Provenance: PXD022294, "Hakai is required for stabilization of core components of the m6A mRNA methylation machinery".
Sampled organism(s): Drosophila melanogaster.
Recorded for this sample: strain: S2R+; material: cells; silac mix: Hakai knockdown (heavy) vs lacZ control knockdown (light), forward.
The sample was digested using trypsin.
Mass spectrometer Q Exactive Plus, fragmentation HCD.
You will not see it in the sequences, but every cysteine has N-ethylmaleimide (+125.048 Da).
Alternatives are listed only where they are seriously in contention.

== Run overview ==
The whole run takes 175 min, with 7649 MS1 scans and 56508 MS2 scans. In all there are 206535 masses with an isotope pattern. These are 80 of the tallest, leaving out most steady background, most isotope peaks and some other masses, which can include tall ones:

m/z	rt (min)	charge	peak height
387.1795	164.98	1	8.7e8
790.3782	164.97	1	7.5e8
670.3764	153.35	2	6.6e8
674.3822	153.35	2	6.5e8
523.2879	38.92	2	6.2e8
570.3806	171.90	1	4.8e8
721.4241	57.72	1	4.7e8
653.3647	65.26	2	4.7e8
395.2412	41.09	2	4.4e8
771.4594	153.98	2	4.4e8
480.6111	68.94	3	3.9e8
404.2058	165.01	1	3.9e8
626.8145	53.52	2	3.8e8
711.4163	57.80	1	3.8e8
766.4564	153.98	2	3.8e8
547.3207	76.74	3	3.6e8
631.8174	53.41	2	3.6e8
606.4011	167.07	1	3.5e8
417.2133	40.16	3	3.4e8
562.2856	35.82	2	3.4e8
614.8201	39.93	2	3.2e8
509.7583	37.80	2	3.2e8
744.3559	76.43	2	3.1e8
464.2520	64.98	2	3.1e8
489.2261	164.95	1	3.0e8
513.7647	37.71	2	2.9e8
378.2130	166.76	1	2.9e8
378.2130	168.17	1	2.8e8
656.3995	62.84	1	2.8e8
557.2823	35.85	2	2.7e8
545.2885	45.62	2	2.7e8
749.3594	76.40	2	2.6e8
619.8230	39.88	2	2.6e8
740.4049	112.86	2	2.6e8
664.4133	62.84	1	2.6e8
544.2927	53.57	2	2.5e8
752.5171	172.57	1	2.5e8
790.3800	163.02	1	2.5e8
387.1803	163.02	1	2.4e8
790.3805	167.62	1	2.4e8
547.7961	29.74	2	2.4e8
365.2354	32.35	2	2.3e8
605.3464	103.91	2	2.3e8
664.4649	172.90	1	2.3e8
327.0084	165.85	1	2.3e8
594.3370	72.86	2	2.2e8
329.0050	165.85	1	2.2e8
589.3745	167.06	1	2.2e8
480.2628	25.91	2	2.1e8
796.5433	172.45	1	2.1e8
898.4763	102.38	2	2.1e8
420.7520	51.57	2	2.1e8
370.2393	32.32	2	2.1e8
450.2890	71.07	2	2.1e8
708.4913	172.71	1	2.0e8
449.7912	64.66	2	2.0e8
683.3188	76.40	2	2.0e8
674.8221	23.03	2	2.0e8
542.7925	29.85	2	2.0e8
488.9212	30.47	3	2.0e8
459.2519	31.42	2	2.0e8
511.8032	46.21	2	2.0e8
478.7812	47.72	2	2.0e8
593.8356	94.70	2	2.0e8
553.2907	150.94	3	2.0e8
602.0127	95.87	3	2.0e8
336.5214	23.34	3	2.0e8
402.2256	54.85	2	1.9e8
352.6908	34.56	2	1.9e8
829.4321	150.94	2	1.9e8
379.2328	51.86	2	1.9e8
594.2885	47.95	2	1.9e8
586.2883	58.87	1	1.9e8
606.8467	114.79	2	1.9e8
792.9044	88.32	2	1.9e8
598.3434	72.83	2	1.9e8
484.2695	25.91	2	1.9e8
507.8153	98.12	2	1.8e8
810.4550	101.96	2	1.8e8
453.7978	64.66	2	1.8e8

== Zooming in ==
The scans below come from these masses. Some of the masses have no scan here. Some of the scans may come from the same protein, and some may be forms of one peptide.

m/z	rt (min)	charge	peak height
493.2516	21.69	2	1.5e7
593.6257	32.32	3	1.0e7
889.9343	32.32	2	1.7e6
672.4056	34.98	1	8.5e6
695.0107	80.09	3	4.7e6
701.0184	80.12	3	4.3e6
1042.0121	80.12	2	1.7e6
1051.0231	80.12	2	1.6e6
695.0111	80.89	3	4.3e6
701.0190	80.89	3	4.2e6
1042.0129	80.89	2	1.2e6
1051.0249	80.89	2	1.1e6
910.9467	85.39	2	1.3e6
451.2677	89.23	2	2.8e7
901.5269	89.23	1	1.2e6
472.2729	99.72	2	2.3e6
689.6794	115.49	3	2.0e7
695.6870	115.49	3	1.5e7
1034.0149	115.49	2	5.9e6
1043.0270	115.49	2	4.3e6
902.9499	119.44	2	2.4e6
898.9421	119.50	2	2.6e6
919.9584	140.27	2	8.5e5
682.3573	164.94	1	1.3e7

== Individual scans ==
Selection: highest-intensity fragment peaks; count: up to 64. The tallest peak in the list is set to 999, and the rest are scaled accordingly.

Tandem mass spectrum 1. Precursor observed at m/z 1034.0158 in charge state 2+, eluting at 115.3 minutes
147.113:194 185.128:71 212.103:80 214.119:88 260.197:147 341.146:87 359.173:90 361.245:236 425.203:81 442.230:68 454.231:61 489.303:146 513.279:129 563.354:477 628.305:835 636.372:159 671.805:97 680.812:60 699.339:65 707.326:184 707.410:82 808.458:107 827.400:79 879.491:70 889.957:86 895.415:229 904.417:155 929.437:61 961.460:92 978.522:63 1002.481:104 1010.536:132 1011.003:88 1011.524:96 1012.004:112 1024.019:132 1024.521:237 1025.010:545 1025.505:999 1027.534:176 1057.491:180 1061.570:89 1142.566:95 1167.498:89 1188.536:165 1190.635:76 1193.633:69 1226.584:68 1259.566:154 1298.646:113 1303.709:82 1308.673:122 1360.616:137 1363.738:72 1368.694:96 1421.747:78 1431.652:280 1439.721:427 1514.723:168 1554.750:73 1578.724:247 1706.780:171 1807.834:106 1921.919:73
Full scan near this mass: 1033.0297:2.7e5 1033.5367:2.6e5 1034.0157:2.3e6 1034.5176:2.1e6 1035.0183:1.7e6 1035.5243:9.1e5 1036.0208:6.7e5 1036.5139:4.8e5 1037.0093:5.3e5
Ion assignments: 147.11 [y1 +K] | 260.20 [y2 +L] | 361.25 [y3 +T] | 489.30 [y4 +Q] | 636.37 [y5 +F] | 707.41 [y6 +A] | 808.46 [y7 +T] | 879.49 [y8 +A] | 1010.54 [y9 +M] | 1368.69 [y13] | 1439.72 [y14 +A] | 1554.75 [y15 +D] | 513.28 [b4] | 628.31 [b5 +D] | 699.34 [b6 +A] | 827.40 [b8 +GA] | 1057.49 [b10 +TE] | 1188.54 [b11 +M] | 1259.57 [b12 +A] | 1360.62 [b13 +T] | 680.81 [b13^2] | 1431.65 [b14 +A] | 1578.72 [b15 +F] | 1706.78 [b16 +Q] | 1807.83 [b17 +T] | 904.42 [b17^2] | 671.81 [b13-H2O^2] | 707.33 [b14-H2O^2] | 895.42 [b17-H2O^2] | 1025.01 [precursor-H2O^2] | 1025.51 [precursor-NH3^2]
Likeliest peptide: NRLEDAGATEMATAFQTLK
Probability correct: 0.99

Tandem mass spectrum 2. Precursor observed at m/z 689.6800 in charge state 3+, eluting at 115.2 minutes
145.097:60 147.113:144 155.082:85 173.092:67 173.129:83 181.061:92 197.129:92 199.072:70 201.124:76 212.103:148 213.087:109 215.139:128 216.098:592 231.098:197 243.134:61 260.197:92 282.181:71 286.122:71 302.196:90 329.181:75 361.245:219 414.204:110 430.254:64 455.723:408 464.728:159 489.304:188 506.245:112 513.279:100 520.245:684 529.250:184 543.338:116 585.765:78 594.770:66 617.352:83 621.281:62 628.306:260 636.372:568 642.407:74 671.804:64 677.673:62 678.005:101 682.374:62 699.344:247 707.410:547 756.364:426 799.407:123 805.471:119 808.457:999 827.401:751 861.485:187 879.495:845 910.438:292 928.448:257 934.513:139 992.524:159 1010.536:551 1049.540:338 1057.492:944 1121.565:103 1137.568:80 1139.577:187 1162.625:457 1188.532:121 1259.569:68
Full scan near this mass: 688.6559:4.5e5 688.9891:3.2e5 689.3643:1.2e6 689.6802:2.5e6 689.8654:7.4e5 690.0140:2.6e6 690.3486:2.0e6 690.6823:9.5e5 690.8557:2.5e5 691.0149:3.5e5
The same neutral mass as scan 1, at another charge and at about the same time. Recurring here: scan 1's y2, y3, y4, y5, y6, y7, y8 and y9.
Ion assignments: 147.11 [y1 +K] | 260.20 [y2 +L] | 361.25 [y3 +T] | 489.30 [y4 +Q] | 636.37 [y5 +F] | 707.41 [y6 +A] | 808.46 [y7 +T] | 879.50 [y8 +A] | 1010.54 [y9 +M] | 1139.58 [y10 +E] | 513.28 [b4] | 628.31 [b5 +D] | 699.34 [b6 +A] | 756.36 [b7 +G] | 827.40 [b8 +A] | 414.20 [b8^2] | 928.45 [b9 +T] | 464.73 [b9^2] | 1057.49 [b10 +E] | 529.25 [b10^2] | 1188.53 [b11 +M] | 594.77 [b11^2] | 1259.57 [b12 +A] | 861.49 [y8-H2O] | 992.52 [y9-H2O] | 1121.57 [y10-H2O] | 910.44 [b9-H2O] | 455.72 [b9-H2O^2] | 520.25 [b10-H2O^2] | 585.77 [b11-H2O^2] | 621.28 [b12-H2O^2] | 671.80 [b13-H2O^2] | 799.41 [a8] | 145.10 [int. AT-CO] | 155.08 [int. AT-H2O] | 173.09 [int. AT] | 197.13 [int. TL-H2O] | 213.09 [int. TE-H2O] | 215.14 [int. TL] | 231.10 [int. TE] | 243.13 [int. LE]
Likeliest peptide: NRLEDAGATEMATAFQTLK
Probability correct: 0.99

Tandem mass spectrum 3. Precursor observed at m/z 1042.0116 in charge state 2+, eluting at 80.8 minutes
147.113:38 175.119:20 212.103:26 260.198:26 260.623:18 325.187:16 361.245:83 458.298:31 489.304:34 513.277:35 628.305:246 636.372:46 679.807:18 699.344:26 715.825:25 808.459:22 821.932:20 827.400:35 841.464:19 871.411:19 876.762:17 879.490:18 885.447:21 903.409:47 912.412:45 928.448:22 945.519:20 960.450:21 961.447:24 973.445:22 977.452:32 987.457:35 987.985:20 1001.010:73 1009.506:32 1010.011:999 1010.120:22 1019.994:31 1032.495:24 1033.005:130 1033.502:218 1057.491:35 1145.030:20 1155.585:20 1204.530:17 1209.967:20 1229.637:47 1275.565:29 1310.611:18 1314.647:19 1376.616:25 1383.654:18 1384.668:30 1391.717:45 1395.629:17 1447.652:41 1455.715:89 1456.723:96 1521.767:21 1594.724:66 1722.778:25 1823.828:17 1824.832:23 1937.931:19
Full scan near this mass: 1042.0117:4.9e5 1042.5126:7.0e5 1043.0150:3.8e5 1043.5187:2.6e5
Against scan 2, this peptide measures about 15.99 Da heavier. Recurring here: scan 2's b10, y1, y2, y3, y4, y5, y7 and y8. Shifted by that mass: scan 2's b11 to 1204.53, b12 to 1275.57, y10 to 1155.59.
Ion assignments: 147.11 [y1 +K] | 260.20 [y2 +L] | 361.25 [y3 +T] | 489.30 [y4 +Q] | 636.37 [y5 +F] | 808.46 [y7 +TA] | 879.49 [y8 +A] | 1155.59 [y10 +EM[Oxidation]] | 1384.67 [y13 +GAT] | 1455.72 [y14 +A] | 513.28 [b4] | 628.31 [b5 +D] | 699.34 [b6 +A] | 827.40 [b8 +GA] | 928.45 [b9 +T] | 1057.49 [b10 +E] | 1204.53 [b11 +M[Oxidation]] | 1275.57 [b12 +A] | 1376.62 [b13 +T] | 1447.65 [b14 +A] | 1594.72 [b15 +F] | 1722.78 [b16 +Q] | 1823.83 [b17 +T] | 912.41 [b17^2] | 1009.51 [y9-NH3] | 1391.72 [y14-CH4SO] | 679.81 [b13-H2O^2] | 1383.65 [b14-CH4SO] | 903.41 [b17-H2O^2] | 960.45 [b18-NH3^2] | 1010.01 [precursor-CH4SO^2] | 1033.01 [precursor-H2O^2] | 1033.50 [precursor-NH3^2] | 1456.72 [y14 13C] | 1824.83 [b17 13C]
Likeliest peptide: NRLEDAGATEM[Oxidation]ATAFQTLK
Probability correct: 0.99

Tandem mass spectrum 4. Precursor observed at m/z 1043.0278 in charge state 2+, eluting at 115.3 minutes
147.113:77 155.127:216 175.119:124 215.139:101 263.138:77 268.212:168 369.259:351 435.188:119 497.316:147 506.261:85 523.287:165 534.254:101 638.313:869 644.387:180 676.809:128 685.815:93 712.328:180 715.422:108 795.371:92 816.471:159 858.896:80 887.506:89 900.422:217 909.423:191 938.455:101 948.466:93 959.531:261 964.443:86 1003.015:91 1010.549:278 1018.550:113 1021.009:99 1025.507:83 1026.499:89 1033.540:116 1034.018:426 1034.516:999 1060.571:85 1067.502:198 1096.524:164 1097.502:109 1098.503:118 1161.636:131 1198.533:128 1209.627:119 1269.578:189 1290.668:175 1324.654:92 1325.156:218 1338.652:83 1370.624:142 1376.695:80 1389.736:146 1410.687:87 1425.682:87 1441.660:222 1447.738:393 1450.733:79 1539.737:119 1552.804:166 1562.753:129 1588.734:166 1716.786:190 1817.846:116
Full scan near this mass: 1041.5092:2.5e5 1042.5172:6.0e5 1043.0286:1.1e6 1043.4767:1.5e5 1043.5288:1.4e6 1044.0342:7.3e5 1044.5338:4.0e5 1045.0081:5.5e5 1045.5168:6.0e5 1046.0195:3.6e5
Ion assignments: 155.13 [y1 +K[Label:13C(6)15N(2)]] | 268.21 [y2 +L] | 369.26 [y3 +T] | 497.32 [y4 +Q] | 644.39 [y5 +F] | 715.42 [y6 +A] | 816.47 [y7 +T] | 887.51 [y8 +A] | 1018.55 [y9 +M] | 1376.70 [y13] | 1447.74 [y14 +A] | 1562.75 [y15 +D] | 523.29 [b4] | 638.31 [b5 +D] | 938.46 [b9] | 1067.50 [b10 +E] | 534.25 [b10^2] | 1198.53 [b11 +M] | 1269.58 [b12 +A] | 1370.62 [b13 +T] | 685.82 [b13^2] | 1441.66 [b14 +A] | 1588.73 [b15 +F] | 1716.79 [b16 +Q] | 858.90 [b16^2] | 1817.85 [b17 +T] | 909.42 [b17^2] | 506.26 [b4-NH3] | 676.81 [b13-H2O^2] | 712.33 [b14-H2O^2] | 900.42 [b17-H2O^2] | 1034.02 [precursor-H2O^2] | 1034.52 [precursor-NH3^2] | 215.14 [int. TL]
Likeliest peptide: NR[Label:13C(6)15N(4)]LEDAGATEMATAFQTLK[Label:13C(6)15N(2)]
Probability correct: 0.99

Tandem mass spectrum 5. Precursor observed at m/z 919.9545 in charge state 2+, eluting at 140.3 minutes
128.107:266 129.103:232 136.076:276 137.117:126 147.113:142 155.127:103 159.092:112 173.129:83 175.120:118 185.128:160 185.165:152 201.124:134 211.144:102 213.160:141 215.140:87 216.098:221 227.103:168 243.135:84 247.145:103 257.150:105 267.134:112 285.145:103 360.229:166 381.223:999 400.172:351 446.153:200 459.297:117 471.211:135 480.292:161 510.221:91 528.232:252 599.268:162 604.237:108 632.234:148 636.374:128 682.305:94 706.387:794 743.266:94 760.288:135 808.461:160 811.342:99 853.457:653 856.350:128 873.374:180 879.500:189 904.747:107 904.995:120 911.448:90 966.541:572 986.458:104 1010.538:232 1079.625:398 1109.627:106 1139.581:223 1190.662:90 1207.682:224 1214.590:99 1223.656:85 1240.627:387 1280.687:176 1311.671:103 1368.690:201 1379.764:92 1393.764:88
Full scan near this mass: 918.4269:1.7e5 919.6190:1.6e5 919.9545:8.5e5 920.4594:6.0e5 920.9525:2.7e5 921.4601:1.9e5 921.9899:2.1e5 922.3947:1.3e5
Against scan 1, the neutral mass is about 228.12 Da lighter. Shared peaks include that scan's y1, y5, y7, y8, y9 and y13. Shifted by that mass: scan 1's b5 to 400.17 (b3 here), b6 to 471.21 (b4 here), b8 to 599.27 (b6 here).
Ion assignments: 147.11 [y1 +K] | 636.37 [y5] | 808.46 [y7 +TA] | 879.50 [y8 +A] | 1010.54 [y9 +M] | 1139.58 [y10 +E] | 1240.63 [y11 +T] | 1311.67 [y12 +A] | 1368.69 [y13 +G] | 285.15 [b2 +[Acetyl]-LE] | 400.17 [b3 +D] | 471.21 [b4 +A] | 528.23 [b5 +G] | 599.27 [b6 +A] | 129.10 [y1-H2O] | 267.13 [b2-H2O] | 510.22 [b5-H2O] | 682.31 [b7-H2O] | 811.34 [b8-H2O] | 128.11 [a1] | 257.15 [a2]
Likeliest peptide: [Acetyl]-LEDAGATEMATAFQTLK
Probability correct: 0.85

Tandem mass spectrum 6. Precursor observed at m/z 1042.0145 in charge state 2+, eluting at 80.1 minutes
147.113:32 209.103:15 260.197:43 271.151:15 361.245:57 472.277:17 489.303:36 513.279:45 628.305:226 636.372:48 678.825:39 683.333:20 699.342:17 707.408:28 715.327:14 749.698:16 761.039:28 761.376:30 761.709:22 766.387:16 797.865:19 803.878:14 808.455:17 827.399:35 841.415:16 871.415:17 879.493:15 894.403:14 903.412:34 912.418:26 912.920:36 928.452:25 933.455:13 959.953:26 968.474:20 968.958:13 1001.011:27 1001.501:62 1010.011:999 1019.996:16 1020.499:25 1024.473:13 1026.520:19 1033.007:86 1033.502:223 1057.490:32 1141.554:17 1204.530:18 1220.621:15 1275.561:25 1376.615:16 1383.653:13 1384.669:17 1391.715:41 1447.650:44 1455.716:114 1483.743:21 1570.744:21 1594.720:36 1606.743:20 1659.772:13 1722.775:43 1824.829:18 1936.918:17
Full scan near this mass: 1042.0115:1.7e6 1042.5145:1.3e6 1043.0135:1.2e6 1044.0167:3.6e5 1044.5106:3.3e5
Same precursor as scan 3. Shared peaks include scan 3's y2, y3, y4, y5, y7, y8, y13 and y14.
Ion assignments: 147.11 [y1 +K] | 260.20 [y2 +L] | 361.25 [y3 +T] | 489.30 [y4 +Q] | 636.37 [y5 +F] | 707.41 [y6 +A] | 808.46 [y7 +T] | 879.49 [y8 +A] | 1026.52 [y9 +M[Oxidation]] | 1384.67 [y13] | 1455.72 [y14 +A] | 1570.74 [y15 +D] | 271.15 [b2 +NR] | 513.28 [b4 +LE] | 628.31 [b5 +D] | 699.34 [b6 +A] | 827.40 [b8 +GA] | 928.45 [b9 +T] | 1057.49 [b10 +E] | 1204.53 [b11 +M[Oxidation]] | 1275.56 [b12 +A] | 1376.62 [b13 +T] | 1447.65 [b14 +A] | 1594.72 [b15 +F] | 797.87 [b15^2] | 1722.78 [b16 +Q] | 912.42 [b17^2 +T] | 1936.92 [b18 +L] | 968.96 [b18^2] | 472.28 [y4-NH3] | 1391.72 [y14-CH4SO] | 1383.65 [b14-CH4SO] | 715.33 [b14-H2O^2] | 903.41 [b17-H2O^2] | 959.95 [b18-H2O^2] | 1010.01 [precursor-CH4SO^2] | 1033.01 [precursor-H2O^2] | 1033.50 [precursor-NH3^2] | 912.92 [b17^2 13C]
Likeliest peptide: NRLEDAGATEM[Oxidation]ATAFQTLK
Probability correct: 0.99

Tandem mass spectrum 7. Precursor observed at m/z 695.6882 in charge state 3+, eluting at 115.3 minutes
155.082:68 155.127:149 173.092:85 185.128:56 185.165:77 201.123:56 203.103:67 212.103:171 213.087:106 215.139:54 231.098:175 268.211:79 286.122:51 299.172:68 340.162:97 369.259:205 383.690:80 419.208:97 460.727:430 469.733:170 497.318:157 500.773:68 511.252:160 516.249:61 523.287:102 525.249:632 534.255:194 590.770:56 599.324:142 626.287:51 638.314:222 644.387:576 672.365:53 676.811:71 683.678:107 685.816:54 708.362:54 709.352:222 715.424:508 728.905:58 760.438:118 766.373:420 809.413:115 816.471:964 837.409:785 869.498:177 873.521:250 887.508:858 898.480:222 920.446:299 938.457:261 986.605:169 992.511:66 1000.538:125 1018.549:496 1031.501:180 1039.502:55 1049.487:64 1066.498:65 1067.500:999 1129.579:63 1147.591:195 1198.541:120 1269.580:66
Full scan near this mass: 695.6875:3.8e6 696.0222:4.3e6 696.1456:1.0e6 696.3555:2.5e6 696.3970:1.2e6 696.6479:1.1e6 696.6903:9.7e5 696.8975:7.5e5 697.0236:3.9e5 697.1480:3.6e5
The same neutral mass as scan 4, in a different charge state and at about the same time. Recurring here: scan 4's y2, y3, y4, y5, y6, y7, y8 and y9.
Ion assignments: 155.13 [y1 +K[Label:13C(6)15N(2)]] | 268.21 [y2 +L] | 369.26 [y3 +T] | 497.32 [y4 +Q] | 644.39 [y5 +F] | 715.42 [y6 +A] | 816.47 [y7 +T] | 887.51 [y8 +A] | 1018.55 [y9 +M] | 1147.59 [y10 +E] | 523.29 [b4] | 638.31 [b5 +D] | 709.35 [b6 +A] | 766.37 [b7 +G] | 383.69 [b7^2] | 837.41 [b8 +A] | 419.21 [b8^2] | 938.46 [b9 +T] | 469.73 [b9^2] | 1067.50 [b10 +E] | 534.26 [b10^2] | 1198.54 [b11 +M] | 1269.58 [b12 +A] | 685.82 [b13^2 +T] | 869.50 [y8-H2O] | 1000.54 [y9-H2O] | 500.77 [y9-H2O^2] | 1129.58 [y10-H2O] | 920.45 [b9-H2O] | 460.73 [b9-H2O^2] | 1049.49 [b10-H2O] | 525.25 [b10-H2O^2] | 590.77 [b11-H2O^2] | 626.29 [b12-H2O^2] | 676.81 [b13-H2O^2] | 809.41 [a8] | 1039.50 [a10] | 155.08 [int. AT-H2O] | 173.09 [int. AT] | 203.10 [int. TE-CO] | 213.09 [int. TE-H2O] | 215.14 [int. TL] | 231.10 [int. TE]
Likeliest peptide: NR[Label:13C(6)15N(4)]LEDAGATEMATAFQTLK[Label:13C(6)15N(2)]
Probability correct: 0.99

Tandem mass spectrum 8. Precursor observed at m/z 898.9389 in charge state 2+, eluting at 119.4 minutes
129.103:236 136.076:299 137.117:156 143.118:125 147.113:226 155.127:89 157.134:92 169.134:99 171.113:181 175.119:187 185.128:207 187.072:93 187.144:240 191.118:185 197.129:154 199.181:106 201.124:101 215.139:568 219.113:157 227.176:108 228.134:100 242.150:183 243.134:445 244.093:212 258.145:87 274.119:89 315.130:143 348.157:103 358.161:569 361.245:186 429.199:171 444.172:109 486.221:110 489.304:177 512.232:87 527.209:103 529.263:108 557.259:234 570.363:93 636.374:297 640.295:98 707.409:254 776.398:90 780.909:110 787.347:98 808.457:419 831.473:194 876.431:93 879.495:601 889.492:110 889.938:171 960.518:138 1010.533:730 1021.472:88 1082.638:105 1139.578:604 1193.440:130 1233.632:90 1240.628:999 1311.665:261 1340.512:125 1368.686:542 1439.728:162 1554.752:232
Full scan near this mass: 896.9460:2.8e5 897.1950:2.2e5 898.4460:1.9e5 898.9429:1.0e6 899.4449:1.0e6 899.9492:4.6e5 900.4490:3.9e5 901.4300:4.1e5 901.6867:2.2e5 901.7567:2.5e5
Against scan 5, the neutral mass is about 42.03 Da lighter. Recurring here: scan 5's y5, y7, y8, y9, y10, y11, y12 and y13.
Ion assignments: 147.11 [y1 +K] | 361.25 [y3 +TL] | 489.30 [y4 +Q] | 636.37 [y5 +F] | 707.41 [y6 +A] | 808.46 [y7 +T] | 879.50 [y8 +A] | 1010.53 [y9 +M] | 1139.58 [y10 +E] | 1240.63 [y11 +T] | 1311.67 [y12 +A] | 1368.69 [y13 +G] | 1439.73 [y14 +A] | 1554.75 [y15 +D] | 243.13 [b2 +LE] | 358.16 [b3 +D] | 429.20 [b4 +A] | 486.22 [b5 +G] | 557.26 [b6 +A] | 787.35 [b8 +TE] | 129.10 [y1-H2O] | 640.30 [b7-H2O] | 215.14 [a2] | 529.26 [a6] | 889.94 [precursor-H2O^2] | 187.07 [int. DA] | 191.12 [int. AF-CO] | 219.11 [int. AF] | 244.09 [int. DAG] | 315.13 [int. DAGA]
Likeliest peptide: LEDAGATEMATAFQTLK
Probability correct: 0.99

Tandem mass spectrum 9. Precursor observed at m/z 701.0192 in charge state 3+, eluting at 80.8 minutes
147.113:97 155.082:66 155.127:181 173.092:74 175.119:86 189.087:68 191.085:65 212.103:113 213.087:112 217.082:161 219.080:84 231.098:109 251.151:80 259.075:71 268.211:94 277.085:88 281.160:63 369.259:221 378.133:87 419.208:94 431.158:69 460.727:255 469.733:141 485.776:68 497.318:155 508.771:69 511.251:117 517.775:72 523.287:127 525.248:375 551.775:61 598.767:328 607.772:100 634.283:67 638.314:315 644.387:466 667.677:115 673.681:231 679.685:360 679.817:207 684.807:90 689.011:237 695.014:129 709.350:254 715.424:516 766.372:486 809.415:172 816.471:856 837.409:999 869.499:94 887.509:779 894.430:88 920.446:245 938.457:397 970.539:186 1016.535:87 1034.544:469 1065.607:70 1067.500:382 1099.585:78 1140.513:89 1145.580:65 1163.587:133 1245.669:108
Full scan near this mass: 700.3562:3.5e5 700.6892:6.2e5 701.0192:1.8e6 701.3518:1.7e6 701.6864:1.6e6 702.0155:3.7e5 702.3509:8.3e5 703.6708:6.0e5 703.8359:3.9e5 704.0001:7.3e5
Compared with scan 7, the neutral mass is about 15.99 Da heavier. Recurring here: scan 7's y1, y2, y3, y4, y5, y6, y7 and y8. Shifted by that mass: scan 7's y9 to 1034.54, y10 to 1163.59.
Ion assignments: 155.13 [y1 +K[Label:13C(6)15N(2)]] | 268.21 [y2 +L] | 369.26 [y3 +T] | 497.32 [y4 +Q] | 644.39 [y5 +F] | 715.42 [y6 +A] | 816.47 [y7 +T] | 887.51 [y8 +A] | 1034.54 [y9 +M[Oxidation]] | 517.78 [y9^2] | 1163.59 [y10 +E] | 281.16 [b2 +NR[Label:13C(6)15N(4)]] | 523.29 [b4 +LE] | 638.31 [b5 +D] | 709.35 [b6 +A] | 766.37 [b7 +G] | 837.41 [b8 +A] | 419.21 [b8^2] | 938.46 [b9 +T] | 469.73 [b9^2] | 1067.50 [b10 +E] | 607.77 [b11^2 +M[Oxidation]] | 869.50 [y8-H2O] | 970.54 [y9-CH4SO] | 1016.54 [y9-H2O] | 485.78 [y9-CH4SO^2] | 508.77 [y9-H2O^2] | 1099.59 [y10-CH4SO] | 1145.58 [y10-H2O] | 920.45 [b9-H2O] | 460.73 [b9-H2O^2] | 525.25 [b10-H2O^2] | 598.77 [b11-H2O^2] | 634.28 [b12-H2O^2] | 684.81 [b13-H2O^2] | 809.42 [a8] | 679.69 [precursor-CH4SO^3] | 695.01 [precursor-H2O^3] | 155.08 [int. AT-H2O] | 173.09 [int. AT] | 191.09 [int. M[Oxidation]A-CO] | 213.09 [int. TE-H2O] | 219.08 [int. M[Oxidation]A] | 231.10 [int. TE] | 259.08 [int. EM[Oxidation]-H2O] | 277.09 [int. EM[Oxidation]] | 378.13 [int. TEM[Oxidation]]
Likeliest peptide: NR[Label:13C(6)15N(4)]LEDAGATEM[Oxidation]ATAFQTLK[Label:13C(6)15N(2)]
Probability correct: 0.99

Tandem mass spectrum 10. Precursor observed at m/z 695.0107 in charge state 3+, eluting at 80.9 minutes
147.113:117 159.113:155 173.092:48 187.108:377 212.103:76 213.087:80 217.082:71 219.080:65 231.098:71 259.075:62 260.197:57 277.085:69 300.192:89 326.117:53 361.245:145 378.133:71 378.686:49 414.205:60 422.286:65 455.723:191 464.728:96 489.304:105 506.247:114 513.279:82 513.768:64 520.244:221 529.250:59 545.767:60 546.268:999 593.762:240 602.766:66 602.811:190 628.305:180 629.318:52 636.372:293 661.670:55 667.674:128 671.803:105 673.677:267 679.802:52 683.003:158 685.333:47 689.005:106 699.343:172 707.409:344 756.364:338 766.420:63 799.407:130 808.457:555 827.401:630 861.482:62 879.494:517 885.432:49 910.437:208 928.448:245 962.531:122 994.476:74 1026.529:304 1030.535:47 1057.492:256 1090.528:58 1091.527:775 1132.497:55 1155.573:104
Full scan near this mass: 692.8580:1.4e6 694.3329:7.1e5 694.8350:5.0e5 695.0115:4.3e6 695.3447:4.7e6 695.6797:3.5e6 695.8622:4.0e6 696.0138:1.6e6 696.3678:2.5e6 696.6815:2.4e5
Same neutral mass as scan 3, at another charge and at about the same time. The peaks in common include that scan's y1, y2, y3, y4, y5, y7, y8 and y10.
Ion assignments: 147.11 [y1 +K] | 260.20 [y2 +L] | 361.25 [y3 +T] | 489.30 [y4 +Q] | 636.37 [y5 +F] | 707.41 [y6 +A] | 808.46 [y7 +T] | 879.49 [y8 +A] | 1026.53 [y9 +M[Oxidation]] | 513.77 [y9^2] | 1155.57 [y10 +E] | 513.28 [b4] | 628.31 [b5 +D] | 699.34 [b6 +A] | 756.36 [b7 +G] | 378.69 [b7^2] | 827.40 [b8 +A] | 414.21 [b8^2] | 928.45 [b9 +T] | 464.73 [b9^2] | 1057.49 [b10 +E] | 529.25 [b10^2] | 602.77 [b11^2 +M[Oxidation]] | 861.48 [y8-H2O] | 962.53 [y9-CH4SO] | 910.44 [b9-H2O] | 455.72 [b9-H2O^2] | 520.24 [b10-H2O^2] | 593.76 [b11-H2O^2] | 679.80 [b13-H2O^2] | 799.41 [a8] | 673.68 [precursor-CH4SO^3] | 689.01 [precursor-H2O^3] | 173.09 [int. AT] | 213.09 [int. TE-H2O] | 219.08 [int. M[Oxidation]A] | 231.10 [int. TE] | 259.08 [int. EM[Oxidation]-H2O] | 277.09 [int. EM[Oxidation]] | 378.13 [int. TEM[Oxidation]]
Likeliest peptide: NRLEDAGATEM[Oxidation]ATAFQTLK
Probability correct: 0.99

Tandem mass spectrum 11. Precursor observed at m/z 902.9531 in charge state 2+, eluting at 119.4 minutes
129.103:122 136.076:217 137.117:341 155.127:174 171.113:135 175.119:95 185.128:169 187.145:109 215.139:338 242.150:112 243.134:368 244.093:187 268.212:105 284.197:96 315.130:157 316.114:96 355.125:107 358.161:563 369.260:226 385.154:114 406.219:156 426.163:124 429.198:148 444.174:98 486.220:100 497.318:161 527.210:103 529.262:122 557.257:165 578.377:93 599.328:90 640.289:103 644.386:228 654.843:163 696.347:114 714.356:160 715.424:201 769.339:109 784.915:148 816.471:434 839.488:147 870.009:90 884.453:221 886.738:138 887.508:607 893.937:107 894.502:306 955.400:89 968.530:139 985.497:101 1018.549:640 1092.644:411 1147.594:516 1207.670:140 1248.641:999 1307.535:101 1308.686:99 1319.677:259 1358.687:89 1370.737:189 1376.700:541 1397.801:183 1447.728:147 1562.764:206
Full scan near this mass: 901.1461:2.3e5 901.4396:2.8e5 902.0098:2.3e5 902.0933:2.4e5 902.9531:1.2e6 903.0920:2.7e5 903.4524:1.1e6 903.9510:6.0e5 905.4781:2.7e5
Compared with scan 8, this peptide measures about 8.03 Da heavier. Shared peaks include scan 8's b2, b3, b4, b5 and b6. Shifted by that mass: scan 8's y6 to 715.42, y7 to 816.47, y8 to 887.51, y9 to 1018.55, y10 to 1147.59.
Ion assignments: 155.13 [y1 +K[Label:13C(6)15N(2)]] | 268.21 [y2 +L] | 369.26 [y3 +T] | 497.32 [y4 +Q] | 644.39 [y5 +F] | 715.42 [y6 +A] | 816.47 [y7 +T] | 887.51 [y8 +A] | 1018.55 [y9 +M] | 1147.59 [y10 +E] | 1248.64 [y11 +T] | 1319.68 [y12 +A] | 1376.70 [y13 +G] | 1447.73 [y14 +A] | 1562.76 [y15 +D] | 243.13 [b2 +LE] | 358.16 [b3 +D] | 429.20 [b4 +A] | 486.22 [b5 +G] | 557.26 [b6 +A] | 137.12 [y1-H2O] | 1358.69 [y13-H2O] | 640.29 [b7-H2O] | 769.34 [b8-H2O] | 215.14 [a2] | 529.26 [a6] | 893.94 [precursor-H2O^2] | 244.09 [int. DAG] | 315.13 [int. DAGA] | 316.11 [int. EDA]
Likeliest peptide: LEDAGATEMATAFQTLK[Label:13C(6)15N(2)]
Probability correct: 0.99

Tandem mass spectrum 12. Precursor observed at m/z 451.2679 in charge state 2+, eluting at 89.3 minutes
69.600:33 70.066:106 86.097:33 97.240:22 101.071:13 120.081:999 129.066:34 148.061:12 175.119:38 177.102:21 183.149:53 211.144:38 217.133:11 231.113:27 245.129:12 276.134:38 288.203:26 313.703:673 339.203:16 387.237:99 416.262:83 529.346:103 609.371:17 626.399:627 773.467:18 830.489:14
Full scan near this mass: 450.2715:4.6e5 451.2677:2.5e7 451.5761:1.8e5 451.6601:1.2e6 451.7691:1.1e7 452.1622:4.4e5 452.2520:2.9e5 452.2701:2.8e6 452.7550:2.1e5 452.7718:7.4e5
Ion assignments: 175.12 [y1 +R] | 288.20 [y2 +L] | 416.26 [y3 +Q] | 529.35 [y4 +L] | 626.40 [y5 +P] | 313.70 [y5^2] | 773.47 [y6 +F] | 387.24 [y6^2] | 830.49 [y7 +G] | 129.07 [b2 +AG] | 276.13 [b3 +F] | 609.37 [y5-NH3] | 101.07 [a2] | 183.15 [int. PL-CO] | 211.14 [int. PL] | 217.13 [int. FP-CO] | 245.13 [int. FP] | 339.20 [int. PLQ] | 70.07 [immonium P] | 86.10 [immonium L/I] | 120.08 [immonium F]
Likeliest peptide: AGFPLQLR
Probability correct: 0.99

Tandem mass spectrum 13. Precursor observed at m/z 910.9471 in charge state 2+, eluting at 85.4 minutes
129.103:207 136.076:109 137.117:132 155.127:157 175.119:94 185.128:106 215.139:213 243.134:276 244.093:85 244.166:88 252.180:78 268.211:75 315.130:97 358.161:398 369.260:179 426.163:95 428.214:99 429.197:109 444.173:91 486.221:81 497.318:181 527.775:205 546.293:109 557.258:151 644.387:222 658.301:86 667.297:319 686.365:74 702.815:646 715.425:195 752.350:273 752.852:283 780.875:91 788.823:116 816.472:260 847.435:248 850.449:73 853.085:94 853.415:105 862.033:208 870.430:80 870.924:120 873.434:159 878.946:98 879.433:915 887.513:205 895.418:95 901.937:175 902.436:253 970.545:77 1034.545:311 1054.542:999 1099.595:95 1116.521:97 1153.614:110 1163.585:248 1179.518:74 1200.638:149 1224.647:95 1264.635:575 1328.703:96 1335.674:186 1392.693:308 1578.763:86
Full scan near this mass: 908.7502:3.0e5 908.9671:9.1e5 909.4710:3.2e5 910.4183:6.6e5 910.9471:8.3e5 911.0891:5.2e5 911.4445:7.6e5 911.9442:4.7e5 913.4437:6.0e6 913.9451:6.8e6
Against scan 11, this peptide measures about 15.99 Da heavier. The peaks in common include scan 11's y1, y2, y3, y4, y5, y6, y7 and y8. Moved by the same mass: that scan's y9 to 1034.55, y10 to 1163.59, y11 to 1264.64, y12 to 1335.67, y13 to 1392.69.
Ion assignments: 155.13 [y1 +K[Label:13C(6)15N(2)]] | 268.21 [y2 +L] | 369.26 [y3 +T] | 497.32 [y4 +Q] | 644.39 [y5 +F] | 715.43 [y6 +A] | 816.47 [y7 +T] | 887.51 [y8 +A] | 1034.55 [y9 +M[Oxidation]] | 1163.59 [y10 +E] | 1264.64 [y11 +T] | 1335.67 [y12 +A] | 1392.69 [y13 +G] | 1578.76 [y15 +DA] | 243.13 [b2 +LE] | 358.16 [b3 +D] | 429.20 [b4 +A] | 486.22 [b5 +G] | 557.26 [b6 +A] | 658.30 [b7 +T] | 137.12 [y1-H2O] | 970.55 [y9-CH4SO] | 1099.60 [y10-CH4SO] | 1200.64 [y11-CH4SO] | 1328.70 [y13-CH4SO] | 780.88 [y15-H2O^2] | 215.14 [a2] | 878.95 [precursor-CH4SO^2] | 901.94 [precursor-H2O^2] | 902.44 [precursor-NH3^2] | 244.09 [int. DAG] | 315.13 [int. DAGA]
Likeliest peptide: LEDAGATEM[Oxidation]ATAFQTLK[Label:13C(6)15N(2)]
Probability correct: 0.99

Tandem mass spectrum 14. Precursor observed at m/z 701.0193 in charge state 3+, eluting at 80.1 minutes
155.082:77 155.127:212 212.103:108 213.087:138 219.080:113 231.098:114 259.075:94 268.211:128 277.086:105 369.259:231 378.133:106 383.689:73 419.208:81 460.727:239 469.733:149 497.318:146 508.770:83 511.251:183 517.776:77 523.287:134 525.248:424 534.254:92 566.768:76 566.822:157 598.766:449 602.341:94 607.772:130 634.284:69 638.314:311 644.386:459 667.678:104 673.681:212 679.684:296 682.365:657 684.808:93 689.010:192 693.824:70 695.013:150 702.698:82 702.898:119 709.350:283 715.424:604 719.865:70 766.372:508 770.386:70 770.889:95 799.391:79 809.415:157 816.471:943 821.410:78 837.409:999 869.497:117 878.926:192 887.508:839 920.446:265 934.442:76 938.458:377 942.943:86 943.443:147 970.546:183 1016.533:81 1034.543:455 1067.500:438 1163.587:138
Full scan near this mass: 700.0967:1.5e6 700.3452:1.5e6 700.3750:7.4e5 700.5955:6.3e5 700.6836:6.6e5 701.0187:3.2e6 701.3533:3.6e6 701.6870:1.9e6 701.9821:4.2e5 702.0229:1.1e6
Same precursor as scan 9. The peaks in common include scan 9's y4, y5, y6, y7, y8, y9, y9^2 and y10.
Ion assignments: 155.13 [y1 +K[Label:13C(6)15N(2)]] | 268.21 [y2 +L] | 369.26 [y3 +T] | 497.32 [y4 +Q] | 644.39 [y5 +F] | 715.42 [y6 +A] | 816.47 [y7 +T] | 887.51 [y8 +A] | 1034.54 [y9 +M[Oxidation]] | 517.78 [y9^2] | 1163.59 [y10 +E] | 523.29 [b4] | 638.31 [b5 +D] | 709.35 [b6 +A] | 766.37 [b7 +G] | 383.69 [b7^2] | 837.41 [b8 +A] | 419.21 [b8^2] | 938.46 [b9 +T] | 469.73 [b9^2] | 1067.50 [b10 +E] | 534.25 [b10^2] | 607.77 [b11^2 +M[Oxidation]] | 869.50 [y8-H2O] | 970.55 [y9-CH4SO] | 1016.53 [y9-H2O] | 508.77 [y9-H2O^2] | 920.45 [b9-H2O] | 460.73 [b9-H2O^2] | 525.25 [b10-H2O^2] | 598.77 [b11-H2O^2] | 634.28 [b12-H2O^2] | 684.81 [b13-H2O^2] | 809.42 [a8] | 679.68 [precursor-CH4SO^3] | 695.01 [precursor-H2O^3] | 213.09 [int. TE-H2O] | 219.08 [int. M[Oxidation]A] | 231.10 [int. TE] | 259.08 [int. EM[Oxidation]-H2O] | 277.09 [int. EM[Oxidation]] | 378.13 [int. TEM[Oxidation]]
Likeliest peptide: NR[Label:13C(6)15N(4)]LEDAGATEM[Oxidation]ATAFQTLK[Label:13C(6)15N(2)]
Probability correct: 0.99

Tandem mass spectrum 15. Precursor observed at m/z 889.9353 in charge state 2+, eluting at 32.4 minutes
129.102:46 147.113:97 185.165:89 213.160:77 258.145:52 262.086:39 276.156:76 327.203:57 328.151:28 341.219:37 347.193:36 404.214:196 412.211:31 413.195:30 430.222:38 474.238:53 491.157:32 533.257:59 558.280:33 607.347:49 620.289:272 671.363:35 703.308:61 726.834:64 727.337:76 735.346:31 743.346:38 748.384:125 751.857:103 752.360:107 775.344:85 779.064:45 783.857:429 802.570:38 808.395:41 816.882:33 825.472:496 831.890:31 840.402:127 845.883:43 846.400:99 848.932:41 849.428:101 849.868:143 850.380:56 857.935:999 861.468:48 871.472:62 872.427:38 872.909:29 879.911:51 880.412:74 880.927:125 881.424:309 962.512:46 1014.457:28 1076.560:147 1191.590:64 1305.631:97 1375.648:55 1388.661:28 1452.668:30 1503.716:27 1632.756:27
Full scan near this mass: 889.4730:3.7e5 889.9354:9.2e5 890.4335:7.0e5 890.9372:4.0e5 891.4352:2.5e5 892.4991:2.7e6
Ion assignments: 147.11 [y1 +K] | 276.16 [y2 +E] | 347.19 [y3 +A] | 404.21 [y4 +G] | 533.26 [y5 +E] | 620.29 [y6 +S] | 748.38 [y7 +K] | 861.47 [y8 +L] | 962.51 [y9 +T] | 1076.56 [y10 +N] | 1191.59 [y11 +D] | 1305.63 [y12 +N] | 1452.67 [y13 +M[Oxidation]] | 726.83 [y13^2] | 783.86 [y14^2 +N] | 840.40 [y15^2 +L] | 213.16 [b2 +VL] | 327.20 [b3 +N] | 474.24 [b4 +M[Oxidation]] | 703.31 [b6 +ND] | 1375.65 [b12] | 1503.72 [b14 +GA] | 752.36 [b14^2] | 1632.76 [b15 +E] | 816.88 [b15^2] | 129.10 [y1-H2O] | 258.15 [y2-H2O] | 1388.66 [y13-CH4SO] | 751.86 [y14-CH4SO^2] | 775.34 [y14-NH3^2] | 808.40 [y15-CH4SO^2] | 831.89 [y15-NH3^2] | 1014.46 [b9-NH3] | 185.17 [a2] | 857.94 [precursor-CH4SO^2] | 880.93 [precursor-H2O^2] | 881.42 [precursor-NH3^2] | 262.09 [int. NM[Oxidation]] | 491.16 [int. NM[Oxidation]ND] | 727.34 [y13^2 13C]
Likeliest peptide: VLNM[Oxidation]NDNTLKSEGAEK
Probability correct: 0.99

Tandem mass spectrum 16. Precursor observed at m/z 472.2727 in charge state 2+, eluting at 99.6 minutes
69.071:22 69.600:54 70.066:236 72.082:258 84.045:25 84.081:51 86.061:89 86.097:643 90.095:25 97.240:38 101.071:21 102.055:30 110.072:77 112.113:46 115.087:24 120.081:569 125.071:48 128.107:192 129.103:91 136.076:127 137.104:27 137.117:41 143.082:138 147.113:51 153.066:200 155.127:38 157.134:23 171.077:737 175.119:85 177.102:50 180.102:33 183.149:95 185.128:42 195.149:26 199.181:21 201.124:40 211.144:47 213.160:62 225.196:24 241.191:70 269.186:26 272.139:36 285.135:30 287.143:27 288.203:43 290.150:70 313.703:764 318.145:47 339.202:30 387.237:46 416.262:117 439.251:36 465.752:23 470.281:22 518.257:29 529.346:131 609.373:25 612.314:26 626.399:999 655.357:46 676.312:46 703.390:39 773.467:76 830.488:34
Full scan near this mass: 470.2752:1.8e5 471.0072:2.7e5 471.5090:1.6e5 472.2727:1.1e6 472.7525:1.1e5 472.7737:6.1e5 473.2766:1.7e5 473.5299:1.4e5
Compared with scan 12, the neutral mass is about 42.01 Da heavier. The peaks in common include scan 12's y2, y3, y4, y5, y5^2, y6, y6^2 and y7. Moved by the same mass: that scan's b2 to 171.08, b3 to 318.15.
Ion assignments: 175.12 [y1 +R] | 288.20 [y2 +L] | 416.26 [y3 +Q] | 529.35 [y4 +L] | 626.40 [y5 +P] | 313.70 [y5^2] | 773.47 [y6 +F] | 387.24 [y6^2] | 830.49 [y7 +G] | 171.08 [b2 +[Acetyl]-AG] | 318.15 [b3 +F] | 609.37 [y5-NH3] | 153.07 [b2-H2O] | 86.06 [a1] | 143.08 [a2] | 290.15 [a3] | 183.15 [int. PL-CO] | 211.14 [int. PL] | 339.20 [int. PLQ] | 70.07 [immonium P] | 84.05 [immonium Q-NH3] | 86.10 [immonium L/I] | 101.07 [immonium Q] | 120.08 [immonium F]
Likeliest peptide: [Acetyl]-AGFPLQLR
Probability correct: 0.85

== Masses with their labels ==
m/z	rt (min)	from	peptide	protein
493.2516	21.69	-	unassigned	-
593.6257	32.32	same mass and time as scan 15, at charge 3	VLNM[Oxidation]NDNTLKSEGAEK	RanGAP
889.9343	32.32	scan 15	VLNM[Oxidation]NDNTLKSEGAEK	RanGAP
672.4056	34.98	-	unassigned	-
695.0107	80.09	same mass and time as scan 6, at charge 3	NRLEDAGATEM[Oxidation]ATAFQTLK	RanGAP
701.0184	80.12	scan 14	NR[Label:13C(6)15N(4)]LEDAGATEM[Oxidation]ATAFQTLK[Label:13C(6)15N(2)]	RanGAP
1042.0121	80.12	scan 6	NRLEDAGATEM[Oxidation]ATAFQTLK	RanGAP
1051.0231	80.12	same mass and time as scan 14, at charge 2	NR[Label:13C(6)15N(4)]LEDAGATEM[Oxidation]ATAFQTLK[Label:13C(6)15N(2)]	RanGAP
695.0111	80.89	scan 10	NRLEDAGATEM[Oxidation]ATAFQTLK	RanGAP
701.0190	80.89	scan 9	NR[Label:13C(6)15N(4)]LEDAGATEM[Oxidation]ATAFQTLK[Label:13C(6)15N(2)]	RanGAP
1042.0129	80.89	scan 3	NRLEDAGATEM[Oxidation]ATAFQTLK	RanGAP
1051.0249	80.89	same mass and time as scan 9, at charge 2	NR[Label:13C(6)15N(4)]LEDAGATEM[Oxidation]ATAFQTLK[Label:13C(6)15N(2)]	RanGAP
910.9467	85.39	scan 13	LEDAGATEM[Oxidation]ATAFQTLK[Label:13C(6)15N(2)]	RanGAP
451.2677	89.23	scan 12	AGFPLQLR	RanGAP
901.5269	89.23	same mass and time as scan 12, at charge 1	AGFPLQLR	RanGAP
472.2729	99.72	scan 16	[Acetyl]-AGFPLQLR	RanGAP
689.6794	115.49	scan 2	NRLEDAGATEMATAFQTLK	RanGAP
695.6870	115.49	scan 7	NR[Label:13C(6)15N(4)]LEDAGATEMATAFQTLK[Label:13C(6)15N(2)]	RanGAP
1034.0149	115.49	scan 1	NRLEDAGATEMATAFQTLK	RanGAP
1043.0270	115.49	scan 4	NR[Label:13C(6)15N(4)]LEDAGATEMATAFQTLK[Label:13C(6)15N(2)]	RanGAP
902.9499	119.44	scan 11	LEDAGATEMATAFQTLK[Label:13C(6)15N(2)]	RanGAP
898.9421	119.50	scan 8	LEDAGATEMATAFQTLK	RanGAP
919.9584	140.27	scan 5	[Acetyl]-LEDAGATEMATAFQTLK	RanGAP
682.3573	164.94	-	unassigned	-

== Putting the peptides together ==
- Scans 1, 2, 3, 4, 5, 6, 7, 8, 9, 10, 11, 12, 13, 14, 15 and 16: 4 peptides of Ran GTPase-activating protein (RanGAP, Q9VIW3). These scans cover residues 172-179, 186-204 and 236-251 of its 596 residues.